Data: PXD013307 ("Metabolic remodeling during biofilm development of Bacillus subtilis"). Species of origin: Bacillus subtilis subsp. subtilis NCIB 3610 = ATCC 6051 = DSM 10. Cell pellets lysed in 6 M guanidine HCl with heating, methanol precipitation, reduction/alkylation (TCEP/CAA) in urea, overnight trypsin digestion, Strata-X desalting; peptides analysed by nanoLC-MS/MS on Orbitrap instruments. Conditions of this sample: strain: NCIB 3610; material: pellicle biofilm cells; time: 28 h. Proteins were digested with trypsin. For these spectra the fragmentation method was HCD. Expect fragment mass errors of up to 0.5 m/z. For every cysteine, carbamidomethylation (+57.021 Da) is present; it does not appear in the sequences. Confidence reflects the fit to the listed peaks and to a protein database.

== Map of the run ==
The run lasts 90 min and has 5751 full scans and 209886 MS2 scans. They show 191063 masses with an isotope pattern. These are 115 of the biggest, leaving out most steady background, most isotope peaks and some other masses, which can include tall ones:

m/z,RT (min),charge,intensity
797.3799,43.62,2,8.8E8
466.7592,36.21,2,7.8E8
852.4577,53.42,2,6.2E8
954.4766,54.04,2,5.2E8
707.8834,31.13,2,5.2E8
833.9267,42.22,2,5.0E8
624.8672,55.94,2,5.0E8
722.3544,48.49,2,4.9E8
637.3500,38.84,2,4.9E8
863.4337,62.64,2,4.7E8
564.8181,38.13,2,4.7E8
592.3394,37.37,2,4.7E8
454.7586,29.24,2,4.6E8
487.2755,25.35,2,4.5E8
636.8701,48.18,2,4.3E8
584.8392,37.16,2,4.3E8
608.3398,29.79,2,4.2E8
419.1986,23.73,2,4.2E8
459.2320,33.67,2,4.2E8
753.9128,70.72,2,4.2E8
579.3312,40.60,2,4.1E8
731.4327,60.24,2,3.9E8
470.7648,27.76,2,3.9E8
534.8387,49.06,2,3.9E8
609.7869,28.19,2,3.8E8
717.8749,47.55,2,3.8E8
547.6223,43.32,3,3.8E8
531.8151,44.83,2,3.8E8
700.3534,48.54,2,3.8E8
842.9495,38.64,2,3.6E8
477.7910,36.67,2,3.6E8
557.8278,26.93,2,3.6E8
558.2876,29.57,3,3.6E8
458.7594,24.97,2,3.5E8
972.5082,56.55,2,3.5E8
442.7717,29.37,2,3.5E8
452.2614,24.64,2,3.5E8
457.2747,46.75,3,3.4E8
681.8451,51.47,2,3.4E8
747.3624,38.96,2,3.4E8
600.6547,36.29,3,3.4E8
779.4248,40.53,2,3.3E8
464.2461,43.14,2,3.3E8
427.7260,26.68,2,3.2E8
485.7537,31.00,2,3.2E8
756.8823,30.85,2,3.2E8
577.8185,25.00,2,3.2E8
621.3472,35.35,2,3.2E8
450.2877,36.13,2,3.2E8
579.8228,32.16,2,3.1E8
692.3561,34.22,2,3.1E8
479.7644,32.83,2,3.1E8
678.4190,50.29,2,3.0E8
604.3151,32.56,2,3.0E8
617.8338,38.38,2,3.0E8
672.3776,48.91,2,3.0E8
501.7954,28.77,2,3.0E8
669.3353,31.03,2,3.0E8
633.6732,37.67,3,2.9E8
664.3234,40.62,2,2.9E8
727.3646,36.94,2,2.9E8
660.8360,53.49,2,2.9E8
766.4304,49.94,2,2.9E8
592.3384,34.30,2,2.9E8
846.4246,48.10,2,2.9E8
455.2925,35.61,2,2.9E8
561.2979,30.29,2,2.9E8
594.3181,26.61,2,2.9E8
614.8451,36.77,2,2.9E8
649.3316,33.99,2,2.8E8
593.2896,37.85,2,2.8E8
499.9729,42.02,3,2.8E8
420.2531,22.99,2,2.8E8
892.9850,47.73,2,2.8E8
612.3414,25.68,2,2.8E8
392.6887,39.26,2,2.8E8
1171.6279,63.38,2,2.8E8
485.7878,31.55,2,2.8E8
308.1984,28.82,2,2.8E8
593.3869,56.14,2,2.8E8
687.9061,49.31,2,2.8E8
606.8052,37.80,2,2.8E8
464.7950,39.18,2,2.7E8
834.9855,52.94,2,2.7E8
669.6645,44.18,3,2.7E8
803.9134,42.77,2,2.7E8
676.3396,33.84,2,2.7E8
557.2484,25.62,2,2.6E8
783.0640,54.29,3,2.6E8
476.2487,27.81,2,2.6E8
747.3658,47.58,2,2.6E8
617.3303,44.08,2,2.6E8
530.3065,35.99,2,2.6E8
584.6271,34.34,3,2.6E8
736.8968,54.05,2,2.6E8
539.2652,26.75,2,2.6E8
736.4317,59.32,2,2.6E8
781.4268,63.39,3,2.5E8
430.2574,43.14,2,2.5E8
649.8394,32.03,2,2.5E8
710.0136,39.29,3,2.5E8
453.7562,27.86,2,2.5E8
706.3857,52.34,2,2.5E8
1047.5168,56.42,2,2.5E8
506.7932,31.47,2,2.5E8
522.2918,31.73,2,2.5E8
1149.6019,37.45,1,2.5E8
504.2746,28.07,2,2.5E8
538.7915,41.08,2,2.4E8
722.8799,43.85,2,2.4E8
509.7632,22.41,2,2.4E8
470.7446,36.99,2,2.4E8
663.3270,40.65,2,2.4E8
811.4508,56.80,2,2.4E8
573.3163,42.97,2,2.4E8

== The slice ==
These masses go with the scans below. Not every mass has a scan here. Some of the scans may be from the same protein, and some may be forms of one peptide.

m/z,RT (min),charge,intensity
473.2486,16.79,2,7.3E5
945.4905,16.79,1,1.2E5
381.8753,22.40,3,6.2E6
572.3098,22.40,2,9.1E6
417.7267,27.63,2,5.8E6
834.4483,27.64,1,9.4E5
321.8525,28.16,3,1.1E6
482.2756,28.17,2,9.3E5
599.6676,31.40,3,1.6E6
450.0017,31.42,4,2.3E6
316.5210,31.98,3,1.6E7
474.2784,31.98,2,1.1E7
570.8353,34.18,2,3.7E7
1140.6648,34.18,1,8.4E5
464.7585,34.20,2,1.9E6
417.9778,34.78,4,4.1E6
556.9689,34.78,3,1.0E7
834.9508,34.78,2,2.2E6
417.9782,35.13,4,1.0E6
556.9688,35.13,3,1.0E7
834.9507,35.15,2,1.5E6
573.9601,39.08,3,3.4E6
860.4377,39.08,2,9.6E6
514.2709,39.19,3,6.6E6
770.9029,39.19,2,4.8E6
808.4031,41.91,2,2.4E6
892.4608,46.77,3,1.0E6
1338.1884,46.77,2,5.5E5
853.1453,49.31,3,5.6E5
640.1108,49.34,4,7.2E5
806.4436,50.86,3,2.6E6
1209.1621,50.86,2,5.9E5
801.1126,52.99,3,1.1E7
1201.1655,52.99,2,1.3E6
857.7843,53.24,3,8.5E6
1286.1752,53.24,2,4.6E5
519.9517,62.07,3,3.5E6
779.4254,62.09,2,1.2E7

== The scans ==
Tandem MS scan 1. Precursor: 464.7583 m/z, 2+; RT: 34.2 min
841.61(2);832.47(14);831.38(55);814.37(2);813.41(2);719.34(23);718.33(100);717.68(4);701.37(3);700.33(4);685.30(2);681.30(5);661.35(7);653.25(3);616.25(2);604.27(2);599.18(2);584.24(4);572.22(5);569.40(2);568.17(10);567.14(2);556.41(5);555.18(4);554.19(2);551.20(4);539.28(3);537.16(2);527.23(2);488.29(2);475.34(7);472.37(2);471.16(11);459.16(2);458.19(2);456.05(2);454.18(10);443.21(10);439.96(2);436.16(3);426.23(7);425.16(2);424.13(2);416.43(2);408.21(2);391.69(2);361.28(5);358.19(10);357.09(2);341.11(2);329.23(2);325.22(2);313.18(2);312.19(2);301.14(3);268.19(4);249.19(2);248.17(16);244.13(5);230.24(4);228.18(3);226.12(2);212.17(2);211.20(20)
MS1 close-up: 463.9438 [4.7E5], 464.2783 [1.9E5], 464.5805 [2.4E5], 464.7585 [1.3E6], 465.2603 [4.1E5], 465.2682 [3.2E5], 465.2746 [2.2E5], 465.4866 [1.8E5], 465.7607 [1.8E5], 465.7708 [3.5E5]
Identified fragments: y7 at 718.33, y8 at 831.38, y7 13C at 719.34, b2 at 211.20, y2 at 248.17, y8 13C at 832.47, b5 at 454.18, b6 at 568.17, a5 at 426.23, y4 at 475.34, y6 at 661.35, y3 at 361.28, b7 at 681.30, b6-NH3 at 551.20, b3 at 268.19, y7-H2O at 700.33, y2-H2O at 230.24, b5-H2O at 436.16, b4 at 325.22, y5 at 604.27, y8-H2O at 813.41
Possible identities: {"PLGGENITK": "99%"}
From: Cell division protein FtsA (ftsA, P28264)

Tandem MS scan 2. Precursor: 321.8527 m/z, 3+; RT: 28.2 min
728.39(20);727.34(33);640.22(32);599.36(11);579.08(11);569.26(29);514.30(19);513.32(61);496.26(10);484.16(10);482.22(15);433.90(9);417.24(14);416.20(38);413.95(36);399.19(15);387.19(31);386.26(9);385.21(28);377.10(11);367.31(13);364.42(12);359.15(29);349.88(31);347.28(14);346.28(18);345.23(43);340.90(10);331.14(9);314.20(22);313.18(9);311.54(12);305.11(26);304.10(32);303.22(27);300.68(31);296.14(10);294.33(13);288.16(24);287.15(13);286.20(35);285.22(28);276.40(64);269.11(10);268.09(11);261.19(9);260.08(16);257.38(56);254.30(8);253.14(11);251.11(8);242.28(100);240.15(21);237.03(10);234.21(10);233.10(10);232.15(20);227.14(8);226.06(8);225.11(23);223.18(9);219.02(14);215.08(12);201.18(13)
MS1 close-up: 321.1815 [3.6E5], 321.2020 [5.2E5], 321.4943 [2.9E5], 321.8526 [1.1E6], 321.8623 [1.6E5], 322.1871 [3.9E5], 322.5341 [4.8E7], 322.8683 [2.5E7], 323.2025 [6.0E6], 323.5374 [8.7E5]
Identified fragments: y4 at 513.32, y4^2+ at 257.38, y3 at 416.20, b3 at 304.10, y6^2+ at 359.15, y2 at 303.22, y4 13C at 514.30, a2 at 219.02, y3 13C at 417.24, b6^2+ or y5^2+ at 331.14
Possible identities: {"M[Oxidation]VGFPLRK": "98%"}
From: Cell division protein FtsA (ftsA, P28264)

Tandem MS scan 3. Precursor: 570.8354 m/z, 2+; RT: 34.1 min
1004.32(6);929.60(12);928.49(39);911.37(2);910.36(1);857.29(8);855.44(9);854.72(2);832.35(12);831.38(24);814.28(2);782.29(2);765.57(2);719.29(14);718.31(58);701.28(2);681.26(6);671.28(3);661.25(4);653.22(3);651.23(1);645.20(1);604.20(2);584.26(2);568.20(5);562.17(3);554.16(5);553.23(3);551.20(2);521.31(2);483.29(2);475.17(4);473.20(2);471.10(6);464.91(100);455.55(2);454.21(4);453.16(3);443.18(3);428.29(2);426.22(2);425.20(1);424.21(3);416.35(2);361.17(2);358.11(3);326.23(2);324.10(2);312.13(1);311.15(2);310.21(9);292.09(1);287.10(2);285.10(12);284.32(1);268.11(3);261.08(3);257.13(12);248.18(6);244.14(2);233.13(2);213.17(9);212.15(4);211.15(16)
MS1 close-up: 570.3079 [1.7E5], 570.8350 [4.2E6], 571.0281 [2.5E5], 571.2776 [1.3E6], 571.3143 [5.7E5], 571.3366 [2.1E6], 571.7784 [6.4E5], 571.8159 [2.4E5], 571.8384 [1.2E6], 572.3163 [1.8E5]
Relative to scan 1, the neutral mass is about 212.15 Da heavier. The two peak together, so the shorter may have broken off the longer in the ion source. The peaks in common include that scan's y2, y4, y6, y7 and y8.
Identified fragments: y9^2+ at 464.91, y7 at 718.31, y9 at 928.49, y8 at 831.38, y7 13C at 719.29, y9 13C at 929.60, y8 13C at 832.35, b2 at 213.17, b3 at 310.21, y2 at 248.18, y6 at 661.25, y4 at 475.17, y9-NH3 at 911.37
Possible identities: {"VIPLGGENITK": "99%"}
From: Cell division protein FtsA (ftsA, P28264)

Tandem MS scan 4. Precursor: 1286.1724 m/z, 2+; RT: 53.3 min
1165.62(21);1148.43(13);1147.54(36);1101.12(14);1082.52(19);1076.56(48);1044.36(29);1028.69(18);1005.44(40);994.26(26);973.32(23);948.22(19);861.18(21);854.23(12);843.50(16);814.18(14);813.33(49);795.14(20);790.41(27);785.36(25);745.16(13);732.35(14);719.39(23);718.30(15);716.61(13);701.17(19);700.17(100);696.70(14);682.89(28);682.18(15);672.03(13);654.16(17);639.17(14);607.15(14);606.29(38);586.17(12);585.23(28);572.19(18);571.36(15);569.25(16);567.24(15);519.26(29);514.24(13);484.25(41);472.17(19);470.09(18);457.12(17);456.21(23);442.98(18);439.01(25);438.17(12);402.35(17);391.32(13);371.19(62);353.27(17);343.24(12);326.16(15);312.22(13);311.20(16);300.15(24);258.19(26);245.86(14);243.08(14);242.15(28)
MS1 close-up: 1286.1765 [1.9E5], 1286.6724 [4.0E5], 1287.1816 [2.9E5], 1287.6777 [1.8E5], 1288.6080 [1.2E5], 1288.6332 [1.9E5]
Identified fragments: b7 at 700.17, b4 at 371.19, b8 at 813.33, y11 at 1076.56, b5 at 484.25, y10 at 1005.44, y5 at 606.29, y12 at 1147.54, y4 at 519.26, b6 at 585.23, b3 at 242.15, y7 at 790.41, a8 at 785.36, y6 at 719.39, a5 at 456.21, b9 at 973.32, y22^2+ at 1165.62, b7 13C at 701.17, b6-H2O at 567.24, y5 13C at 607.15, y21^2+ at 1101.12, b8 13C at 814.18, y12 13C at 1148.43, b6 13C at 586.17, a4 at 343.24
Possible identities: {"AGIEITDICLQPLAAGSAALSKDEK": "99%"}
From: Cell division protein FtsA (ftsA, P28264)

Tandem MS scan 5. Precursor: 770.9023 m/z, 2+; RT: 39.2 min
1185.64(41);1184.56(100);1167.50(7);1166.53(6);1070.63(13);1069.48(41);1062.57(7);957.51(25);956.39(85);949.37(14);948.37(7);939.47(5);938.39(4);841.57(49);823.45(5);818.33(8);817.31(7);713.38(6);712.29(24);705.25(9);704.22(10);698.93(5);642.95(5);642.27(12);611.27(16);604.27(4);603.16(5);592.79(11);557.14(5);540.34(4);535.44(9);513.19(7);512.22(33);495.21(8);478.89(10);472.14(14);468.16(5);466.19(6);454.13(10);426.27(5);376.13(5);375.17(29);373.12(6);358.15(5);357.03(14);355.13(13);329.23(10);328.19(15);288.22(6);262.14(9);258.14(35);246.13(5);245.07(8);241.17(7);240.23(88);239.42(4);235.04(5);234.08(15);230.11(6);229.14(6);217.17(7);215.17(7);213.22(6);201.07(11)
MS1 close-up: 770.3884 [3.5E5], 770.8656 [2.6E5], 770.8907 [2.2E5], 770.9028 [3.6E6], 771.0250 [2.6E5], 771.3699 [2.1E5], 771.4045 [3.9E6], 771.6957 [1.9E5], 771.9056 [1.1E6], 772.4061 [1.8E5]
Identified fragments: y10 at 1184.56, y8 at 956.39, y7 at 841.57, y9 at 1069.48, y10 13C at 1185.64, b3 at 258.14, y4 at 512.22, y3 at 375.17, y8 13C at 957.51, y6 at 712.29, y5 at 611.27, b4 at 357.03, b5 at 472.14, y9 13C at 1070.63, y11^2+ at 642.27, y10^2+ at 592.79, y8^2+ at 478.89, b5-H2O at 454.13, y9^2+ at 535.44, y4-NH3 at 495.21, y10-NH3 at 1167.50, y4 13C at 513.19, y6 13C at 713.38, a3 at 230.11, y2 at 288.22, y12^2+ at 698.93, y8-NH3 at 939.47, y7-H2O at 823.45, y3 13C at 376.13, y8-H2O at 938.39
Possible identities: {"GSIVDIDETVHSIR": "99%"}
From: Cell division protein FtsA (ftsA, P28264)

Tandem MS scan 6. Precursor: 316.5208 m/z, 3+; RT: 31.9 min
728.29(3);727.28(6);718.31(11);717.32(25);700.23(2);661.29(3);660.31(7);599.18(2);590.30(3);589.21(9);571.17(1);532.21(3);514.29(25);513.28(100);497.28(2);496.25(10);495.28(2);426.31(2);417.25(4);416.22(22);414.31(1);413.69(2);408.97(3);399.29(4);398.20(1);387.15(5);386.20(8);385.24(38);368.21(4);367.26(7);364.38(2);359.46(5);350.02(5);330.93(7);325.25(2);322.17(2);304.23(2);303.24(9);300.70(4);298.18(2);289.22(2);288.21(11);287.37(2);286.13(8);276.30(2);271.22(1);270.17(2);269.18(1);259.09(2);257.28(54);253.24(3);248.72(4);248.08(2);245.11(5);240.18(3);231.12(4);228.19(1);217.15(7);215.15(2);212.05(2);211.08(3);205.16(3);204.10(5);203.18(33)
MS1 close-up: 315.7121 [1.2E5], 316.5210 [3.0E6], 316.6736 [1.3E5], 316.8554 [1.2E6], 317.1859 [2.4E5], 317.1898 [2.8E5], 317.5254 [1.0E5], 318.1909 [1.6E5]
Compared with scan 2, the neutral mass is about 16.00 Da lighter. The peaks in common include scan 2's y2, y3, y4 and y4^2+. Shifted by that mass: that scan's b3 to 288.21.
Identified fragments: y4 at 513.28, y4^2+ at 257.28, a2 at 203.18, y6 at 717.32, y4 13C at 514.29, y3 at 416.22, b3 at 288.21, y6 13C at 718.31, y4-NH3 at 496.25, y2 at 303.24, y2-NH3 at 286.13, y5 at 660.31, y3 13C at 417.25, b2 at 231.12, b5 at 532.21, y5 13C at 661.29, y4-NH3 13C at 497.28
Possible identities: {"MVGFPLRK": "99%"}
From: Cell division protein FtsA (ftsA, P28264)

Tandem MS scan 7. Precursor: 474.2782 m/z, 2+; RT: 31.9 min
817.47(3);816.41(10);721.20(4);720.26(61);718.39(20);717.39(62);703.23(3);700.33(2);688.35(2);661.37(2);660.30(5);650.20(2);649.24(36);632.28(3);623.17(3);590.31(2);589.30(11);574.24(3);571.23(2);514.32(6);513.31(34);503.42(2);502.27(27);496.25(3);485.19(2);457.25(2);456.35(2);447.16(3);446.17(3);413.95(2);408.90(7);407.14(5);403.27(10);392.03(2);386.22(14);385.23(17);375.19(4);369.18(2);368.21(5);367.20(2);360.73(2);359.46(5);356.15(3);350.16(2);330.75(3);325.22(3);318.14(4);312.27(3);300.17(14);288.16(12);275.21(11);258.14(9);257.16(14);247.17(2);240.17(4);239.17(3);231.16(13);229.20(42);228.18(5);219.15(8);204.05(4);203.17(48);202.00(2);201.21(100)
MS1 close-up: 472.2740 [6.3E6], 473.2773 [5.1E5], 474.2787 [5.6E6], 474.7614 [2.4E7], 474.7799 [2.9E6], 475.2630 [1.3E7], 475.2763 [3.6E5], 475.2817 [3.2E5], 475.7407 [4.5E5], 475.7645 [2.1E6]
Same neutral mass as scan 6, at another charge and at about the same time. Shared peaks include scan 6's b2, b3, y4, y4^2+, y5 and y6.
Identified fragments: y6 at 717.39, a2 at 203.17, y4 at 513.31, y6 13C at 718.39, y4^2+ at 257.16, b2 at 231.16, b3 at 288.16, y7 at 816.41, y5 at 660.30, y4-NH3 at 496.25, y7 13C at 817.47, y6-NH3 at 700.33, y5 13C at 661.37
Possible identities: {"MVGFPLRK": "95%"}
From: Cell division protein FtsA (ftsA, P28264)

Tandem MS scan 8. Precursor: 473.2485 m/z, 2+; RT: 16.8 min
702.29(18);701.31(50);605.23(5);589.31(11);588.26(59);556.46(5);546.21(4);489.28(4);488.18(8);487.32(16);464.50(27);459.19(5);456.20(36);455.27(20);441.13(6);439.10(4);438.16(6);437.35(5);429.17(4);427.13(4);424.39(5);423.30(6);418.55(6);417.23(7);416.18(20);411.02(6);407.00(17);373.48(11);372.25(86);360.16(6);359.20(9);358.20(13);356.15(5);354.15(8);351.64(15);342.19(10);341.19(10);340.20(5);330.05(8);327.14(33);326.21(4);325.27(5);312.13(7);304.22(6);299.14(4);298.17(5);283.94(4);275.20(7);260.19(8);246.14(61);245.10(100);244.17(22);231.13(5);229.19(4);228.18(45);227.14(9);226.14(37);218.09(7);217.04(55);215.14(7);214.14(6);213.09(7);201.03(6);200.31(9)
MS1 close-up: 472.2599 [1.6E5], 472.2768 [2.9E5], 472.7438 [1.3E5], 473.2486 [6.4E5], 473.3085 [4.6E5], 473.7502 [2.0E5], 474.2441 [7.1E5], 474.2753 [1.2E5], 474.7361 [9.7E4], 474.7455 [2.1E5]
Identified fragments: b2 at 245.10, y3 at 372.25, y5 at 588.26, a2 at 217.04, y6 at 701.31, p-H2O^2+ at 464.50, y4^2+ at 244.17, y6 13C at 702.29, y4 at 487.32, b3 at 358.20, y5 13C at 589.31, y2 at 275.20, b4-H2O at 441.13, b4 at 459.19, b3-H2O at 340.20, a5 at 546.21
Possible identities: {"DEITDPKK": "98%"}
From: Cell division protein FtsA (ftsA, P28264)

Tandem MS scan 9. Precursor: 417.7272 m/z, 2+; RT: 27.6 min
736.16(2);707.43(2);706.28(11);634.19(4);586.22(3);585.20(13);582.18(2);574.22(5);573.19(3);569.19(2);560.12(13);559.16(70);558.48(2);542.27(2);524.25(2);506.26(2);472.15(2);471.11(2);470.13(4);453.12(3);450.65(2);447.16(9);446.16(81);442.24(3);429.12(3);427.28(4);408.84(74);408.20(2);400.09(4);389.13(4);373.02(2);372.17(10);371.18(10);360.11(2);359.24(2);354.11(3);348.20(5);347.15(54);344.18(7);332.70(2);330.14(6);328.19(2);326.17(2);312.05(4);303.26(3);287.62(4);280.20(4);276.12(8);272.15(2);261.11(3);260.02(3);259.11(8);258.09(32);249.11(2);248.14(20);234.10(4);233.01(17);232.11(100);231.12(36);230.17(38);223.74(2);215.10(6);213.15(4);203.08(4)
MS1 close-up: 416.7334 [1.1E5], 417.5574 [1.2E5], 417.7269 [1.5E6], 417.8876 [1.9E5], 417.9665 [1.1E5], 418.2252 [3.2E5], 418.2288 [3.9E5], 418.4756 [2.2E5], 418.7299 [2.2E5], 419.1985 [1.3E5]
Identified fragments: y2 at 232.11, y4 at 446.16, p-H2O^2+ at 408.84, y5 at 559.16, y3 at 347.15, b2-H2O at 258.09, a2 at 248.14, b5-H2O at 585.20, y5 13C at 560.12, y6 at 706.28, b3-NH3 at 372.17, b3-H2O at 371.18, y4 13C at 447.16, b2 at 276.12, y3-NH3 at 330.14, b3 at 389.13, y4-NH3 at 429.12, y6 13C at 707.43, b3-NH3 13C at 373.02
Possible identities: {"QFIVDGR": "90%"}
From: Cell division protein FtsA (ftsA, P28264)

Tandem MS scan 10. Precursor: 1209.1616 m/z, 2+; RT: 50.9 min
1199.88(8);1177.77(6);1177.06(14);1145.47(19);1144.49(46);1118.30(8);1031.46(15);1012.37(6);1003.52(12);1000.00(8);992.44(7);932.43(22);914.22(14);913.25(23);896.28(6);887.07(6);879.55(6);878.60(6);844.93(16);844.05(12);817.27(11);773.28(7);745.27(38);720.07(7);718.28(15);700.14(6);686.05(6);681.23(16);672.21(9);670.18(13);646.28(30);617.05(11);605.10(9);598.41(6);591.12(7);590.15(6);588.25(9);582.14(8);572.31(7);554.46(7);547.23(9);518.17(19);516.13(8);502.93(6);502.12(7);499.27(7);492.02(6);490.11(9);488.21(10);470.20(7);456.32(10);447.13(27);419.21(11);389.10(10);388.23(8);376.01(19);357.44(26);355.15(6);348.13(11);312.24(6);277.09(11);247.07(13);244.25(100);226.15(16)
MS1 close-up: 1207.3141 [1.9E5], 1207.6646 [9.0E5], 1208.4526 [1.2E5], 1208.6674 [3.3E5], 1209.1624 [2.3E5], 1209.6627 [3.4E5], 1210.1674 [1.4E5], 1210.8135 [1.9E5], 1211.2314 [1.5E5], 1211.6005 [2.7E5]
Identified fragments: y2 at 244.25, b7 at 745.27, b6 at 646.28, b4 at 447.13, y3 at 357.44, b9-H2O at 913.25, b3 at 376.01, b5 at 518.17, y2-H2O at 226.15, b9-H2O 13C at 914.22, y6 at 670.18, b2 at 247.07, a3 at 348.13, a4 at 419.21, y4 at 456.32, a5 at 490.11, b10-H2O at 1012.37, y8-H2O at 878.60
Possible identities: {"VM[Oxidation]EAAQVVSVPHEQLIVDVIPK": "99%"}
From: Cell division protein FtsA (ftsA, P28264)

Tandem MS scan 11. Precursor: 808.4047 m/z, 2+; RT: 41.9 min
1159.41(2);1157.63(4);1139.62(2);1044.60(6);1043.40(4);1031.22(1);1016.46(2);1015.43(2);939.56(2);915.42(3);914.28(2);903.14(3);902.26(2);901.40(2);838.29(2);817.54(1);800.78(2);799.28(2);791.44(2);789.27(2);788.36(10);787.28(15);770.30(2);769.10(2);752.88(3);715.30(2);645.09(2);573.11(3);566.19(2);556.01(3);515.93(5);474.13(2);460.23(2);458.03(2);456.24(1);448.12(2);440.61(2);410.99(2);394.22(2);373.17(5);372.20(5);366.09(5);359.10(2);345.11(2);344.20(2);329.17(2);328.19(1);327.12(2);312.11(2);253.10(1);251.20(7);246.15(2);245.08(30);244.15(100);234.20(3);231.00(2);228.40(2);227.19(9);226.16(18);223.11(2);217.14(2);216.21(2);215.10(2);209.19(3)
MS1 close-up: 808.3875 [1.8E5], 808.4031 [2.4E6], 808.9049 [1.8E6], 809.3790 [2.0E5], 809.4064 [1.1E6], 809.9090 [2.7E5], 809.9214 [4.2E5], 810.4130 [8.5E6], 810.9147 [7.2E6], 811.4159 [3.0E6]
Identified fragments: y2 at 244.15, y2-H2O at 226.16, y9^2+ at 515.93, b3 at 372.20, b9 at 1043.40, y13^2+ at 752.88, y4 at 460.23, b8 at 914.28, a3 at 344.20, b10-NH3 at 1139.62
Possible identities: {"[Gln->pyro-Glu]-QFIVDGRDEITDPK": "99%"}
From: Cell division protein FtsA (ftsA, P28264)

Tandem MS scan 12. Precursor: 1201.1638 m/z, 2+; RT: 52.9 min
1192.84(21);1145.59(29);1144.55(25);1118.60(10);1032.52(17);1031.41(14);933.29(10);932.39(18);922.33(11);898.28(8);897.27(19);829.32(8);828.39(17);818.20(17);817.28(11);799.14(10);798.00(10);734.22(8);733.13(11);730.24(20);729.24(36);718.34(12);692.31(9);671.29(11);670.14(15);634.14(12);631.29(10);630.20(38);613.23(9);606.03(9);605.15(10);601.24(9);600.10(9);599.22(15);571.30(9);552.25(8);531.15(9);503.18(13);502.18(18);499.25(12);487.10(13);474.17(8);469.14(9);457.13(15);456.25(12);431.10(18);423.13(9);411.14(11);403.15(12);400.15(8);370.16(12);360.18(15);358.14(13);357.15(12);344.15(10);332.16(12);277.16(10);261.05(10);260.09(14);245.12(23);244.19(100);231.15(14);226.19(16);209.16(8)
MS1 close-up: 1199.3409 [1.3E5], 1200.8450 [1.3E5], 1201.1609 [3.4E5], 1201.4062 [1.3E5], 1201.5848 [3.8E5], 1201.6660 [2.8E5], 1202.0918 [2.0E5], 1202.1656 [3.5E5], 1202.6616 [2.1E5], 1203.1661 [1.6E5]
Compared with scan 10, the neutral mass is about 16.00 Da lighter. The peaks in common include that scan's y2, y3 and y4. Moved by the same mass: that scan's b2 to 231.15, b3 to 360.18, b4 to 431.10, b5 to 502.18, b6 to 630.20.
Identified fragments: y2 at 244.19, b6 at 630.20, b7 at 729.24, b7 13C at 730.24, b9-H2O at 897.27, b5 at 502.18, b4 at 431.10, b8 at 828.39, y2-H2O at 226.19, b3 at 360.18, b2 at 231.15, y3 at 357.15, a4 at 403.15, a3 at 332.16, y4 at 456.25, b6 13C at 631.29, b6-NH3 at 613.23, y5 at 571.30, b8 13C at 829.32, a5 at 474.17
Possible identities: {"VMEAAQVVSVPHEQLIVDVIPK": "99%"}
From: Cell division protein FtsA (ftsA, P28264)

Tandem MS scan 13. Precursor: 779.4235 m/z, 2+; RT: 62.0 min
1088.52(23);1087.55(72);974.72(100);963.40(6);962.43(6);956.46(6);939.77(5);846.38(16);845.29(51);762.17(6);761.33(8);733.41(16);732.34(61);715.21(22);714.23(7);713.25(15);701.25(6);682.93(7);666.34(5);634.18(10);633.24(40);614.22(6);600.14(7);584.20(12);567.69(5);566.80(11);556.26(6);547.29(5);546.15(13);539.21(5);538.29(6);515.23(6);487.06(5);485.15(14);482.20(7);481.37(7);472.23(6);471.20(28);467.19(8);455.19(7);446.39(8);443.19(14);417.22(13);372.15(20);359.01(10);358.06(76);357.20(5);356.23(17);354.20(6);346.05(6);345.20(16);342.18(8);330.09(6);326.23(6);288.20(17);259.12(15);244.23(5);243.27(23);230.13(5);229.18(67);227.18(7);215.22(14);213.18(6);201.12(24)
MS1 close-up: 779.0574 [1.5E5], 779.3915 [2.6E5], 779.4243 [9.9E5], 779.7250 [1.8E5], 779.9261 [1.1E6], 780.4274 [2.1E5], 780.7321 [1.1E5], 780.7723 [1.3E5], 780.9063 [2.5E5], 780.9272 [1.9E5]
Identified fragments: y8 at 974.72, b3 at 358.06, y9 at 1087.55, b2 at 229.18, y6 at 732.34, y7 at 845.29, y5 at 633.24, b4 at 471.20, a2 at 201.12, y9 13C at 1088.52, y2 at 288.20, y7 13C at 846.38, y6 13C at 733.41, b6 at 713.25, a4 at 443.19, y4 at 546.15, y3 at 417.22, b5 at 584.20, y5 13C at 634.18, b3 13C at 359.01, b6 13C at 714.23, y8-H2O at 956.46, b4 13C at 472.23, a3 at 330.09, a5 at 556.26, y4 13C at 547.29
Possible identities: {"VEEILEIVSEELR": "99%"}
From: Cell division protein FtsA (ftsA, P28264)

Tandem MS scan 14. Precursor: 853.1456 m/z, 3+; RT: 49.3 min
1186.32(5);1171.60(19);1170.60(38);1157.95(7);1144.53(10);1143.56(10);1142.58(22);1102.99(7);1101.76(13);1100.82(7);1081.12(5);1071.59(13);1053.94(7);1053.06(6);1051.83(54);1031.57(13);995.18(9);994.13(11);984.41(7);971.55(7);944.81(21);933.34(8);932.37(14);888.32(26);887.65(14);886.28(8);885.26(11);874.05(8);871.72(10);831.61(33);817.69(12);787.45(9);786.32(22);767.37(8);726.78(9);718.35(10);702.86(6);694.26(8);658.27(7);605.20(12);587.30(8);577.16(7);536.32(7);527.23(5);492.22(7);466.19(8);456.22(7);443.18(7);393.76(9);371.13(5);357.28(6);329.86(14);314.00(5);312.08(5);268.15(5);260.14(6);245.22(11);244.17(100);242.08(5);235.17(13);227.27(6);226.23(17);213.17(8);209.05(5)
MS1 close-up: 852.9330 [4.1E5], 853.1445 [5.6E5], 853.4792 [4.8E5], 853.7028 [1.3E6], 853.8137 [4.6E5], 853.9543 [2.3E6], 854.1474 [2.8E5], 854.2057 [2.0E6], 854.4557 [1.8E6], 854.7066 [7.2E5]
Compared with scan 12, this peptide measures about 156.10 Da heavier. Recurring here: scan 12's y2, y3 and y4. Shifted by that mass: that scan's b4 to 587.30 (b5 here), b5 to 658.27 (b6 here), b6 to 786.32 (b7 here), b8 to 984.41 (b9 here).
Identified fragments: y2 at 244.17, b19^2+ at 1051.83, b11 at 1170.60, b15^2+ at 831.61, b16^2+ at 888.32, b7 at 786.32, y21-H2O^2+ or a11 at 1142.58, b17^2+ at 944.81, b11 13C at 1171.60, b6^2+ at 329.86, b10 at 1071.59, b18^2+ at 994.13, b7^2+ at 393.76, b14^2+ at 767.37, b5 at 587.30, b9 at 984.41, b8^2+ at 443.18, b6 at 658.27, b10^2+ at 536.32, y4 at 456.22, y3 at 357.28, b13^2+ at 702.86
Possible identities: {"RVMEAAQVVSVPHEQLIVDVIPK": "99%"}
From: Cell division protein FtsA (ftsA, P28264)

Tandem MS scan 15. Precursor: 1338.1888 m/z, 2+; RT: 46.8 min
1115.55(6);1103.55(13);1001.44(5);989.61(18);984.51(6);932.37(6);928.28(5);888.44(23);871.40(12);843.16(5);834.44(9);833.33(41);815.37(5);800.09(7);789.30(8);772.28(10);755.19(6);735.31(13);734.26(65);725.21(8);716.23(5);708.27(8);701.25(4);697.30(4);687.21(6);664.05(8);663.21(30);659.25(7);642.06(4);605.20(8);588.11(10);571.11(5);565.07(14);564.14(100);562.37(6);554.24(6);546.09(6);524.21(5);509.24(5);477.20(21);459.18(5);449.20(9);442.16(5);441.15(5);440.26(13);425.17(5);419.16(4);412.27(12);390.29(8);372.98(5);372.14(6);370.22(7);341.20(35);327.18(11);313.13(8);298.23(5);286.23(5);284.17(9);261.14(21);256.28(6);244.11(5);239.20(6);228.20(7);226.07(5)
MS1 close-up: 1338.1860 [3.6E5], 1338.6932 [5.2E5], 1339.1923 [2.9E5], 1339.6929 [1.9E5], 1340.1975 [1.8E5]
Identified fragments: y5 at 564.14, y7 at 734.26, y8 at 833.33, b4 at 341.20, y6 at 663.21, b9 at 888.44, y2 at 261.14, y4 at 477.20, y10 at 989.61, y5 13C at 565.07, y7 13C at 735.31, y11 at 1103.55, b5 at 440.26, a5 at 412.27, b9-NH3 at 871.40, y8 13C at 834.44, b3 at 284.17, y3 at 390.29, b8-NH3 at 708.27, y6 13C at 664.05, a4 at 313.13, y3-H2O at 372.14, y9 at 932.37, b10-NH3 at 984.51, a3 at 256.28, b11 at 1115.55, b6 at 554.24, y4-H2O at 459.18, y2-NH3 at 244.11, b5 13C at 441.15, b10 at 1001.44, y8-H2O at 815.37, a8 at 697.30
Possible identities: {"AIVGVNGNYINIQDTNGVVAVSSENK": "99%"}
From: Cell division protein FtsA (ftsA, P28264)

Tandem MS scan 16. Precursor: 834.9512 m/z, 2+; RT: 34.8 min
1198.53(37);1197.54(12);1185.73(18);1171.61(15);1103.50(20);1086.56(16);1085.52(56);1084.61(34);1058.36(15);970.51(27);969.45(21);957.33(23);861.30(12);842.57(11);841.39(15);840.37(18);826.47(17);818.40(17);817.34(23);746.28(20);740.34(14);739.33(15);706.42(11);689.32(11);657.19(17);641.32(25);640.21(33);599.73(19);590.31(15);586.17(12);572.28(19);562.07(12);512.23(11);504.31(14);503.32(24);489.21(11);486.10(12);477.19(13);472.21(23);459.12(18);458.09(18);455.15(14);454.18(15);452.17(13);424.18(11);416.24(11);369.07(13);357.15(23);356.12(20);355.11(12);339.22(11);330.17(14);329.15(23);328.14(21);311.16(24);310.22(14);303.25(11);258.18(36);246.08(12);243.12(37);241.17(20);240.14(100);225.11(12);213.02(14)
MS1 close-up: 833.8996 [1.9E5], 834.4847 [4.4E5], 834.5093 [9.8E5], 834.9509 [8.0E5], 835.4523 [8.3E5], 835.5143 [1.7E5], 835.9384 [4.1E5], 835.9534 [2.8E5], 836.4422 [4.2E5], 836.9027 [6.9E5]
Relative to scan 5, the neutral mass is about 128.10 Da heavier. The peaks in common include scan 5's b3, b4 and b5. Moved by the same mass: that scan's y2 to 416.24 (y3 here), y3 to 503.32 (y4 here), y4 to 640.21 (y5 here), y5 to 739.33 (y6 here), y6 to 840.37 (y7 here).
Identified fragments: b3-H2O at 240.14, b3 at 258.18, y9 at 1084.61, y5 at 640.21, y4 at 503.32, b4 at 357.15, b5 at 472.21, a4 at 329.15, y8 at 969.45, y7 at 840.37, b5-H2O at 454.18, y6 at 739.33, y10 at 1197.54, y3 at 416.24, y2 at 303.25, b4-H2O at 339.22, y12^2+ at 706.42
Possible identities: {"GSIVDIDETVHSIRK": "99%"}
From: Cell division protein FtsA (ftsA, P28264)

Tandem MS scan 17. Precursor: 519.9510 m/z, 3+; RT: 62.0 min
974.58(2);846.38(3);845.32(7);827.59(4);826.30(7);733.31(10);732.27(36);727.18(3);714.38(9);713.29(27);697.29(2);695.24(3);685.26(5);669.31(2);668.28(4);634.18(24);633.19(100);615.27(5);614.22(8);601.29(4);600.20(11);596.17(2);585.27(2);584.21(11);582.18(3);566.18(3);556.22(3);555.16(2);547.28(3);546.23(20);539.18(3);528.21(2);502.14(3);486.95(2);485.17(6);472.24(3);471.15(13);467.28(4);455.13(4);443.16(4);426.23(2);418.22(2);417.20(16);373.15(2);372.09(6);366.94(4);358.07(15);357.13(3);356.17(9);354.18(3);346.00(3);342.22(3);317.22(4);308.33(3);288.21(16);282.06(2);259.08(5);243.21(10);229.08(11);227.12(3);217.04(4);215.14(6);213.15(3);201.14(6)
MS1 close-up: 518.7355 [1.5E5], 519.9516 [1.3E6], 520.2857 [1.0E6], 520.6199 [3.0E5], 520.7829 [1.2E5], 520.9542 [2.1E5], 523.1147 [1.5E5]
The same neutral mass as scan 13, at another charge and at about the same time. The peaks in common include that scan's b6, y2, y3, y4, y5, y6, y7 and y8.
Identified fragments: y5 at 633.19, y6 at 732.27, b6 at 713.29, y5 13C at 634.18, y4 at 546.23, y3 at 417.20, y2 at 288.21, b3 at 358.07, b4 at 471.15, b2 at 229.08, b5 at 584.21, y6 13C at 733.31, b6 13C at 714.38, b7 at 826.30, y7 at 845.32, y7 13C at 846.38, b6-H2O at 695.24, y4 13C at 547.28, b4 13C at 472.24, b5 13C at 585.27, y8 at 974.58, y3 13C at 418.22, y4-H2O at 528.21
Possible identities: {"VEEILEIVSEELR": "99%"}
From: Cell division protein FtsA (ftsA, P28264)

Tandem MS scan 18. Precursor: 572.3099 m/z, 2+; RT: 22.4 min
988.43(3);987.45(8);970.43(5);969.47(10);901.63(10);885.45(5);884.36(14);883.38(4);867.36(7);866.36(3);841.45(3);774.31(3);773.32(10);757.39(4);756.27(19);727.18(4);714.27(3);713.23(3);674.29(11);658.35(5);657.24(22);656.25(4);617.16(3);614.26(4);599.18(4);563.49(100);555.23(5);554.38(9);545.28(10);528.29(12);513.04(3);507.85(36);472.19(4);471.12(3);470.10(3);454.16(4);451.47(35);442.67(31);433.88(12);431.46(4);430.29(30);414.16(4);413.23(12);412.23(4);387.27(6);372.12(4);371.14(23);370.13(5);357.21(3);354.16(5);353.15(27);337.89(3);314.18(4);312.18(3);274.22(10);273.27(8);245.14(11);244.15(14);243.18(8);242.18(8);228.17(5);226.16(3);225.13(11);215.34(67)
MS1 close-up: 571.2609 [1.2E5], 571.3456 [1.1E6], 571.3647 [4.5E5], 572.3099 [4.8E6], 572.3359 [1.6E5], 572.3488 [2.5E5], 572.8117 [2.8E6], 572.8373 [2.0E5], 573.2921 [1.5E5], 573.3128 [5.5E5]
Identified fragments: p-H2O^2+ at 563.49, y8^2+ at 507.85, y7^2+ at 451.47, y3 at 430.29, b3-H2O at 353.15, b3 at 371.14, y5-NH3 at 657.24, y6-NH3 at 756.27, y7-NH3 at 884.36, y3-NH3 at 413.23, y4-NH3 at 528.29, b2-H2O at 225.13, y5 at 674.29, y4 at 545.28, y6 at 773.32, y7 at 901.63, b8 at 969.47, b2 at 243.18, y4^2+ at 273.27, y6^2+ at 387.27, y7-NH3 13C at 885.45, y5-NH3 13C at 658.35, b8 13C at 970.43, y6-NH3 13C at 757.39, b3 13C at 372.12, y5-H2O at 656.25, b5 at 599.18, y2-NH3 at 314.18, y3 13C at 431.46, y3-H2O at 412.23, y3-NH3 13C at 414.16, y7-H2O at 883.38, b6 at 714.27, y6 13C at 774.31
Possible identities: {"EIQVEDVRR": "99%"}
From: Cell division protein FtsA (ftsA, P28264)

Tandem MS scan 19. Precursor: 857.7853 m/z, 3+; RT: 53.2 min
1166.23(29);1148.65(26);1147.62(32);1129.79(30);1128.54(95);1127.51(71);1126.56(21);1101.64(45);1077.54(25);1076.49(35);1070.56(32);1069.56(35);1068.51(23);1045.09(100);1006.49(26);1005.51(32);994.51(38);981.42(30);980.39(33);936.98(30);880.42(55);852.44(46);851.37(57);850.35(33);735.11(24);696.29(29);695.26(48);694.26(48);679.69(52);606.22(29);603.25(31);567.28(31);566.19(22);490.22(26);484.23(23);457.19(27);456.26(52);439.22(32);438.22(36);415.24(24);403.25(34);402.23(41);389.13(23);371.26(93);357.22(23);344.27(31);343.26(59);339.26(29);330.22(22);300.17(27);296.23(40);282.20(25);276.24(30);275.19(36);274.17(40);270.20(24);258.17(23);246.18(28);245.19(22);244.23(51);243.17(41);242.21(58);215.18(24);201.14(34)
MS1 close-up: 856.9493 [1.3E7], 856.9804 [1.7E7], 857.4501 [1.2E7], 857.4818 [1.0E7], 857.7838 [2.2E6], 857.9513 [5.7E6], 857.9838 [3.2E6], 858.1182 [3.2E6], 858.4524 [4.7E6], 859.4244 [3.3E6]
Same neutral mass as scan 4, in a different charge state and at about the same time. Recurring here: scan 4's b3, b4, b5, y5, y10, y11 and y12.
Identified fragments: b4 at 371.26, b3 at 242.21, y17^2+ at 880.42, y14^2+ at 679.69, y19^2+ at 994.51, y11 at 1076.49, y10 at 1005.51, y12 at 1147.62, y18^2+ at 936.98, y5 at 606.22, y10 13C at 1006.49, y11 13C at 1077.54, b10-H2O at 1068.51, y2-H2O at 258.17, b5 at 484.23
Possible identities: {"AGIEITDICLQPLAAGSAALSKDEK": "99%"}
From: Cell division protein FtsA (ftsA, P28264)

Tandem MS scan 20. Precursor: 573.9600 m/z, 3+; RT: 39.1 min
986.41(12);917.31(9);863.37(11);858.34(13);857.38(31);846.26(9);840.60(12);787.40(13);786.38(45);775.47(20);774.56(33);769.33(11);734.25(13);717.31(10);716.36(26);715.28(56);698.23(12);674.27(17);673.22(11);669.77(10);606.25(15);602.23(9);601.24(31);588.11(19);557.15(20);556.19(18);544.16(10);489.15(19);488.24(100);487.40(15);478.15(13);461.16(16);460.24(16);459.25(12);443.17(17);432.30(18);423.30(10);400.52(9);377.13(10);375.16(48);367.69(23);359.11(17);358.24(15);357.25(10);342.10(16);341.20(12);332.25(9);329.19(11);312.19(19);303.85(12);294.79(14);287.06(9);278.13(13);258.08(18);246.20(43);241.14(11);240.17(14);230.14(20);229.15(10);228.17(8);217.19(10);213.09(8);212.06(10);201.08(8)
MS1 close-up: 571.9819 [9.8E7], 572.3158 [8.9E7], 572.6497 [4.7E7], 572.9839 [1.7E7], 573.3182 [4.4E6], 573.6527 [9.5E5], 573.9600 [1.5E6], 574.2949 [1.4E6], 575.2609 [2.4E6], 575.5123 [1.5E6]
Identified fragments: y4 at 488.24, y6 at 715.28, y3 at 375.16, y7 at 786.38, y2 at 246.20, y5 at 601.24, y8 at 857.38, y6 13C at 716.36, b2 at 230.14, y4 13C at 489.15, b7^2+ at 432.30, b3-H2O at 359.11, b4-NH3 at 461.16, b4-H2O at 460.24, b5 at 606.25, y7 13C at 787.40, y8 13C at 858.34, b4 at 478.15, b6 at 734.25, y9 at 986.41, b12^2+ at 673.22, b7 at 863.37, b3 at 377.13, b2-H2O at 212.06, y5 13C at 602.23
Possible identities: {"QTFTQQEAANIIEAR": "99%"}
From: Cell division protein FtsA (ftsA, P28264)

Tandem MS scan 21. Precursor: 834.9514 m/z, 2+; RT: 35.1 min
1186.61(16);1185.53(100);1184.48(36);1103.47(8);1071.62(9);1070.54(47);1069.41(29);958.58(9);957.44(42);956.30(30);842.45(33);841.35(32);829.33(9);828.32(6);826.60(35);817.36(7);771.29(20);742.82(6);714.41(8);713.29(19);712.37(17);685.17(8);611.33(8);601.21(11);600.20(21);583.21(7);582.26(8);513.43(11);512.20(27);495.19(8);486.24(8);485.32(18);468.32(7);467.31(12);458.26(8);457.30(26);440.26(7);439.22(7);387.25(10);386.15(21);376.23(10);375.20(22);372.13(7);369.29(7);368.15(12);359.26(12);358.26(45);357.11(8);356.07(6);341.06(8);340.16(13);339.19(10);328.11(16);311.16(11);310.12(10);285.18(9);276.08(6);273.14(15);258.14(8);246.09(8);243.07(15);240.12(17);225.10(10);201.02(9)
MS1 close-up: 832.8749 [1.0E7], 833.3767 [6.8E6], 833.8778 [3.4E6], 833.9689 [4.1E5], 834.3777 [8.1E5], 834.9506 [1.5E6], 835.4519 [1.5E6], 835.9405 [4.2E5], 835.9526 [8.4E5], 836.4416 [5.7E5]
Against scan 5, the neutral mass is about 128.10 Da heavier. The peaks in common include scan 5's y3, y4, y5, y6, y7, y8, y9 and y10. Shifted by that mass: that scan's b3 to 386.15 (b4 here), b4 to 485.32 (b5 here), b5 to 600.20 (b6 here).
Identified fragments: b9 at 957.44, y10 at 1184.48, y7 at 841.35, y8 at 956.30, y9 at 1069.41, y4 at 512.20, a5 at 457.30, y3 at 375.20, b6 at 600.20, b4 at 386.15, b7 at 713.29, b5 at 485.32, y6 at 712.37, b3 at 273.14, b5-H2O at 467.31, b4-H2O at 368.15, b6 13C at 601.21, b9 13C at 958.58, y3-H2O or b7^2+ at 357.11, b7 13C at 714.41, y4-NH3 at 495.19, b6-H2O at 582.26, y5 at 611.33, b8 at 828.32, y13^2+ at 742.82
Possible identities: {"KGSIVDIDETVHSIR": "99%"}
From: Cell division protein FtsA (ftsA, P28264)

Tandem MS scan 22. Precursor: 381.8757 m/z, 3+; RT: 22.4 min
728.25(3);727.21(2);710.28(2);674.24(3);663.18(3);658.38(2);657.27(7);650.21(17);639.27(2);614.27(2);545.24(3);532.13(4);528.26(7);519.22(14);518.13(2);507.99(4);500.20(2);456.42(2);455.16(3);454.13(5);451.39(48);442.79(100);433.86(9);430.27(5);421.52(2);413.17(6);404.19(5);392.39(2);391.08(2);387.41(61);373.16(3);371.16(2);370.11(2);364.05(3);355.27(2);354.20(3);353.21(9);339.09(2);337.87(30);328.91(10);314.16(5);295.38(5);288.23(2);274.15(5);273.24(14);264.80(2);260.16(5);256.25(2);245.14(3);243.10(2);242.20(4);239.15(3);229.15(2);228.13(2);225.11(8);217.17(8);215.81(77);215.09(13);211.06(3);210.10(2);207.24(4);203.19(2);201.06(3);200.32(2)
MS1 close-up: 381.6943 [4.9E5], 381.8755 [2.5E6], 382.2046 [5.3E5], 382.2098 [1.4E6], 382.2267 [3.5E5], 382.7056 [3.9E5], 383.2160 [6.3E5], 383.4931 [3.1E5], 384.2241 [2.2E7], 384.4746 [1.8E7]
Same neutral mass as scan 18, in a different charge state and at about the same time. The peaks in common include that scan's y3, y4, y4^2+, y5, y6^2+, y7^2+ and y8^2+.
Identified fragments: y3^2+ at 215.81, y6^2+ at 387.41, y7^2+ at 451.39, y5^2+ at 337.87, y4^2+ at 273.24, a2 at 215.09, y5-H2O^2+ at 328.91, b3-H2O at 353.21, y3 at 430.27, y8^2+ at 507.99, y5 at 674.24, y4 at 545.24
Possible identities: {"EIQVEDVRR": "99%"}
From: Cell division protein FtsA (ftsA, P28264)

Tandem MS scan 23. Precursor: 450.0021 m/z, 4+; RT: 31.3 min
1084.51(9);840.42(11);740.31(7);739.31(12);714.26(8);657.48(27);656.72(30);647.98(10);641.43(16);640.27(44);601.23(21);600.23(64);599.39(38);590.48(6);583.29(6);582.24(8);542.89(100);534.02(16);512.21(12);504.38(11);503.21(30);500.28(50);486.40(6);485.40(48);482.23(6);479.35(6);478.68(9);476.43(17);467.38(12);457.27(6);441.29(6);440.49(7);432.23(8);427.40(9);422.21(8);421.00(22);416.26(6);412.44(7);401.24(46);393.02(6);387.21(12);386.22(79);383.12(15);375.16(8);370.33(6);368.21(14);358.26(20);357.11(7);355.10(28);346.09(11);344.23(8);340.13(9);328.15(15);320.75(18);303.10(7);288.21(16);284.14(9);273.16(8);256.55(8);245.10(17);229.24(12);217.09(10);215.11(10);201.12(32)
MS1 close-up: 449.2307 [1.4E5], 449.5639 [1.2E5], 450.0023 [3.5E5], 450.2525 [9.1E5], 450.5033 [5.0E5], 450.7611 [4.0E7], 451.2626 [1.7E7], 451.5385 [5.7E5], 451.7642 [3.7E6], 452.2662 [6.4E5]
Against scan 21, this peptide measures about 128.09 Da heavier. Shared peaks include that scan's b3, b4 and b6. Shifted by that mass: that scan's y3 to 503.21 (y4 here), y4 to 640.27 (y5 here), y5 to 739.31 (y6 here), y6 to 840.42 (y7 here), y8 to 1084.51 (y9 here).
Identified fragments: y9^2+ at 542.89, b4 at 386.22, b6 at 600.23, y8^2+ at 485.40, y5 at 640.27, y10^2+ at 599.39, y11^2+ at 656.72, y4 at 503.21, b6 13C at 601.23, y5^2+ at 320.75, a3 at 245.10, y5 13C at 641.43, b4-H2O at 368.21, b4 13C at 387.21, y6 at 739.31, y7 at 840.42, y4 13C at 504.38, b12^2+ or y11-H2O^2+ at 647.98, y9 at 1084.51, b3 at 273.16, b6-H2O at 582.24, y2 at 303.10, b7^2+ at 357.11, y6 13C at 740.31, y3 at 416.26, a5 at 457.27, y6^2+ at 370.33, b9^2+ at 479.35
Possible identities: {"KGSIVDIDETVHSIRK": "99%"}
From: Cell division protein FtsA (ftsA, P28264)

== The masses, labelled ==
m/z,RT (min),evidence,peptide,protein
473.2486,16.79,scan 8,DEITDPKK,ftsA
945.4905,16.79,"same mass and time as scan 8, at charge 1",DEITDPKK,ftsA
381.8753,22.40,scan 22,EIQVEDVRR,ftsA
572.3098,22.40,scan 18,EIQVEDVRR,ftsA
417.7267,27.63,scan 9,QFIVDGR,ftsA
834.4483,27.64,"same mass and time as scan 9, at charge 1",QFIVDGR,ftsA
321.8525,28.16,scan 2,M[Oxidation]VGFPLRK,ftsA
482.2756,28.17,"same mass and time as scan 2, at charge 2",M[Oxidation]VGFPLRK,ftsA
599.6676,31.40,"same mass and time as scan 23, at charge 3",KGSIVDIDETVHSIRK,ftsA
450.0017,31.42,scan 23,KGSIVDIDETVHSIRK,ftsA
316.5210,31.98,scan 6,MVGFPLRK,ftsA
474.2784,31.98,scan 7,MVGFPLRK,ftsA
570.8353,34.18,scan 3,VIPLGGENITK,ftsA
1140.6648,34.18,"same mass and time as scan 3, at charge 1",VIPLGGENITK,ftsA
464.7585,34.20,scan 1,PLGGENITK,ftsA
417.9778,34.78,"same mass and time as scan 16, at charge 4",GSIVDIDETVHSIRK,ftsA
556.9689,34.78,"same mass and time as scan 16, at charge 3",GSIVDIDETVHSIRK,ftsA
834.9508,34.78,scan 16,GSIVDIDETVHSIRK,ftsA
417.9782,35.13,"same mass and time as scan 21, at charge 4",KGSIVDIDETVHSIR,ftsA
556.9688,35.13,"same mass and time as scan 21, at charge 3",KGSIVDIDETVHSIR,ftsA
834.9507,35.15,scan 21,KGSIVDIDETVHSIR,ftsA
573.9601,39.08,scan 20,QTFTQQEAANIIEAR,ftsA
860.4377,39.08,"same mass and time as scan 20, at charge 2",QTFTQQEAANIIEAR,ftsA
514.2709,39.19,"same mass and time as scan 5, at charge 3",GSIVDIDETVHSIR,ftsA
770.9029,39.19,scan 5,GSIVDIDETVHSIR,ftsA
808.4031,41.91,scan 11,[Gln->pyro-Glu]-QFIVDGRDEITDPK,ftsA
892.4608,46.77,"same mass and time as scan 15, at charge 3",AIVGVNGNYINIQDTNGVVAVSSENK,ftsA
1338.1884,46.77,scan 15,AIVGVNGNYINIQDTNGVVAVSSENK,ftsA
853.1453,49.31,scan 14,RVMEAAQVVSVPHEQLIVDVIPK,ftsA
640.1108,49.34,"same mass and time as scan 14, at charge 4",RVMEAAQVVSVPHEQLIVDVIPK,ftsA
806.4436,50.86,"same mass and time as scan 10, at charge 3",VM[Oxidation]EAAQVVSVPHEQLIVDVIPK,ftsA
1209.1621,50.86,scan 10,VM[Oxidation]EAAQVVSVPHEQLIVDVIPK,ftsA
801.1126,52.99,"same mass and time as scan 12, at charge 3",VMEAAQVVSVPHEQLIVDVIPK,ftsA
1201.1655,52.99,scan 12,VMEAAQVVSVPHEQLIVDVIPK,ftsA
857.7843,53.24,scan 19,AGIEITDICLQPLAAGSAALSKDEK,ftsA
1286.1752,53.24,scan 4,AGIEITDICLQPLAAGSAALSKDEK,ftsA
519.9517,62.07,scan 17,VEEILEIVSEELR,ftsA
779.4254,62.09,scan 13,VEEILEIVSEELR,ftsA

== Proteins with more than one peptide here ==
- Scans 1, 2, 3, 4, 5, 6, 7, 8, 9, 10, 11, 12, 13, 14, 15, 16, 17, 18, 19, 20, 21, 22 and 23: 17 peptides of Cell division protein FtsA (ftsA, P28264). These scans cover residues 44-59, 67-146, 176-200, 229-239 and 284-311 of its 440 residues.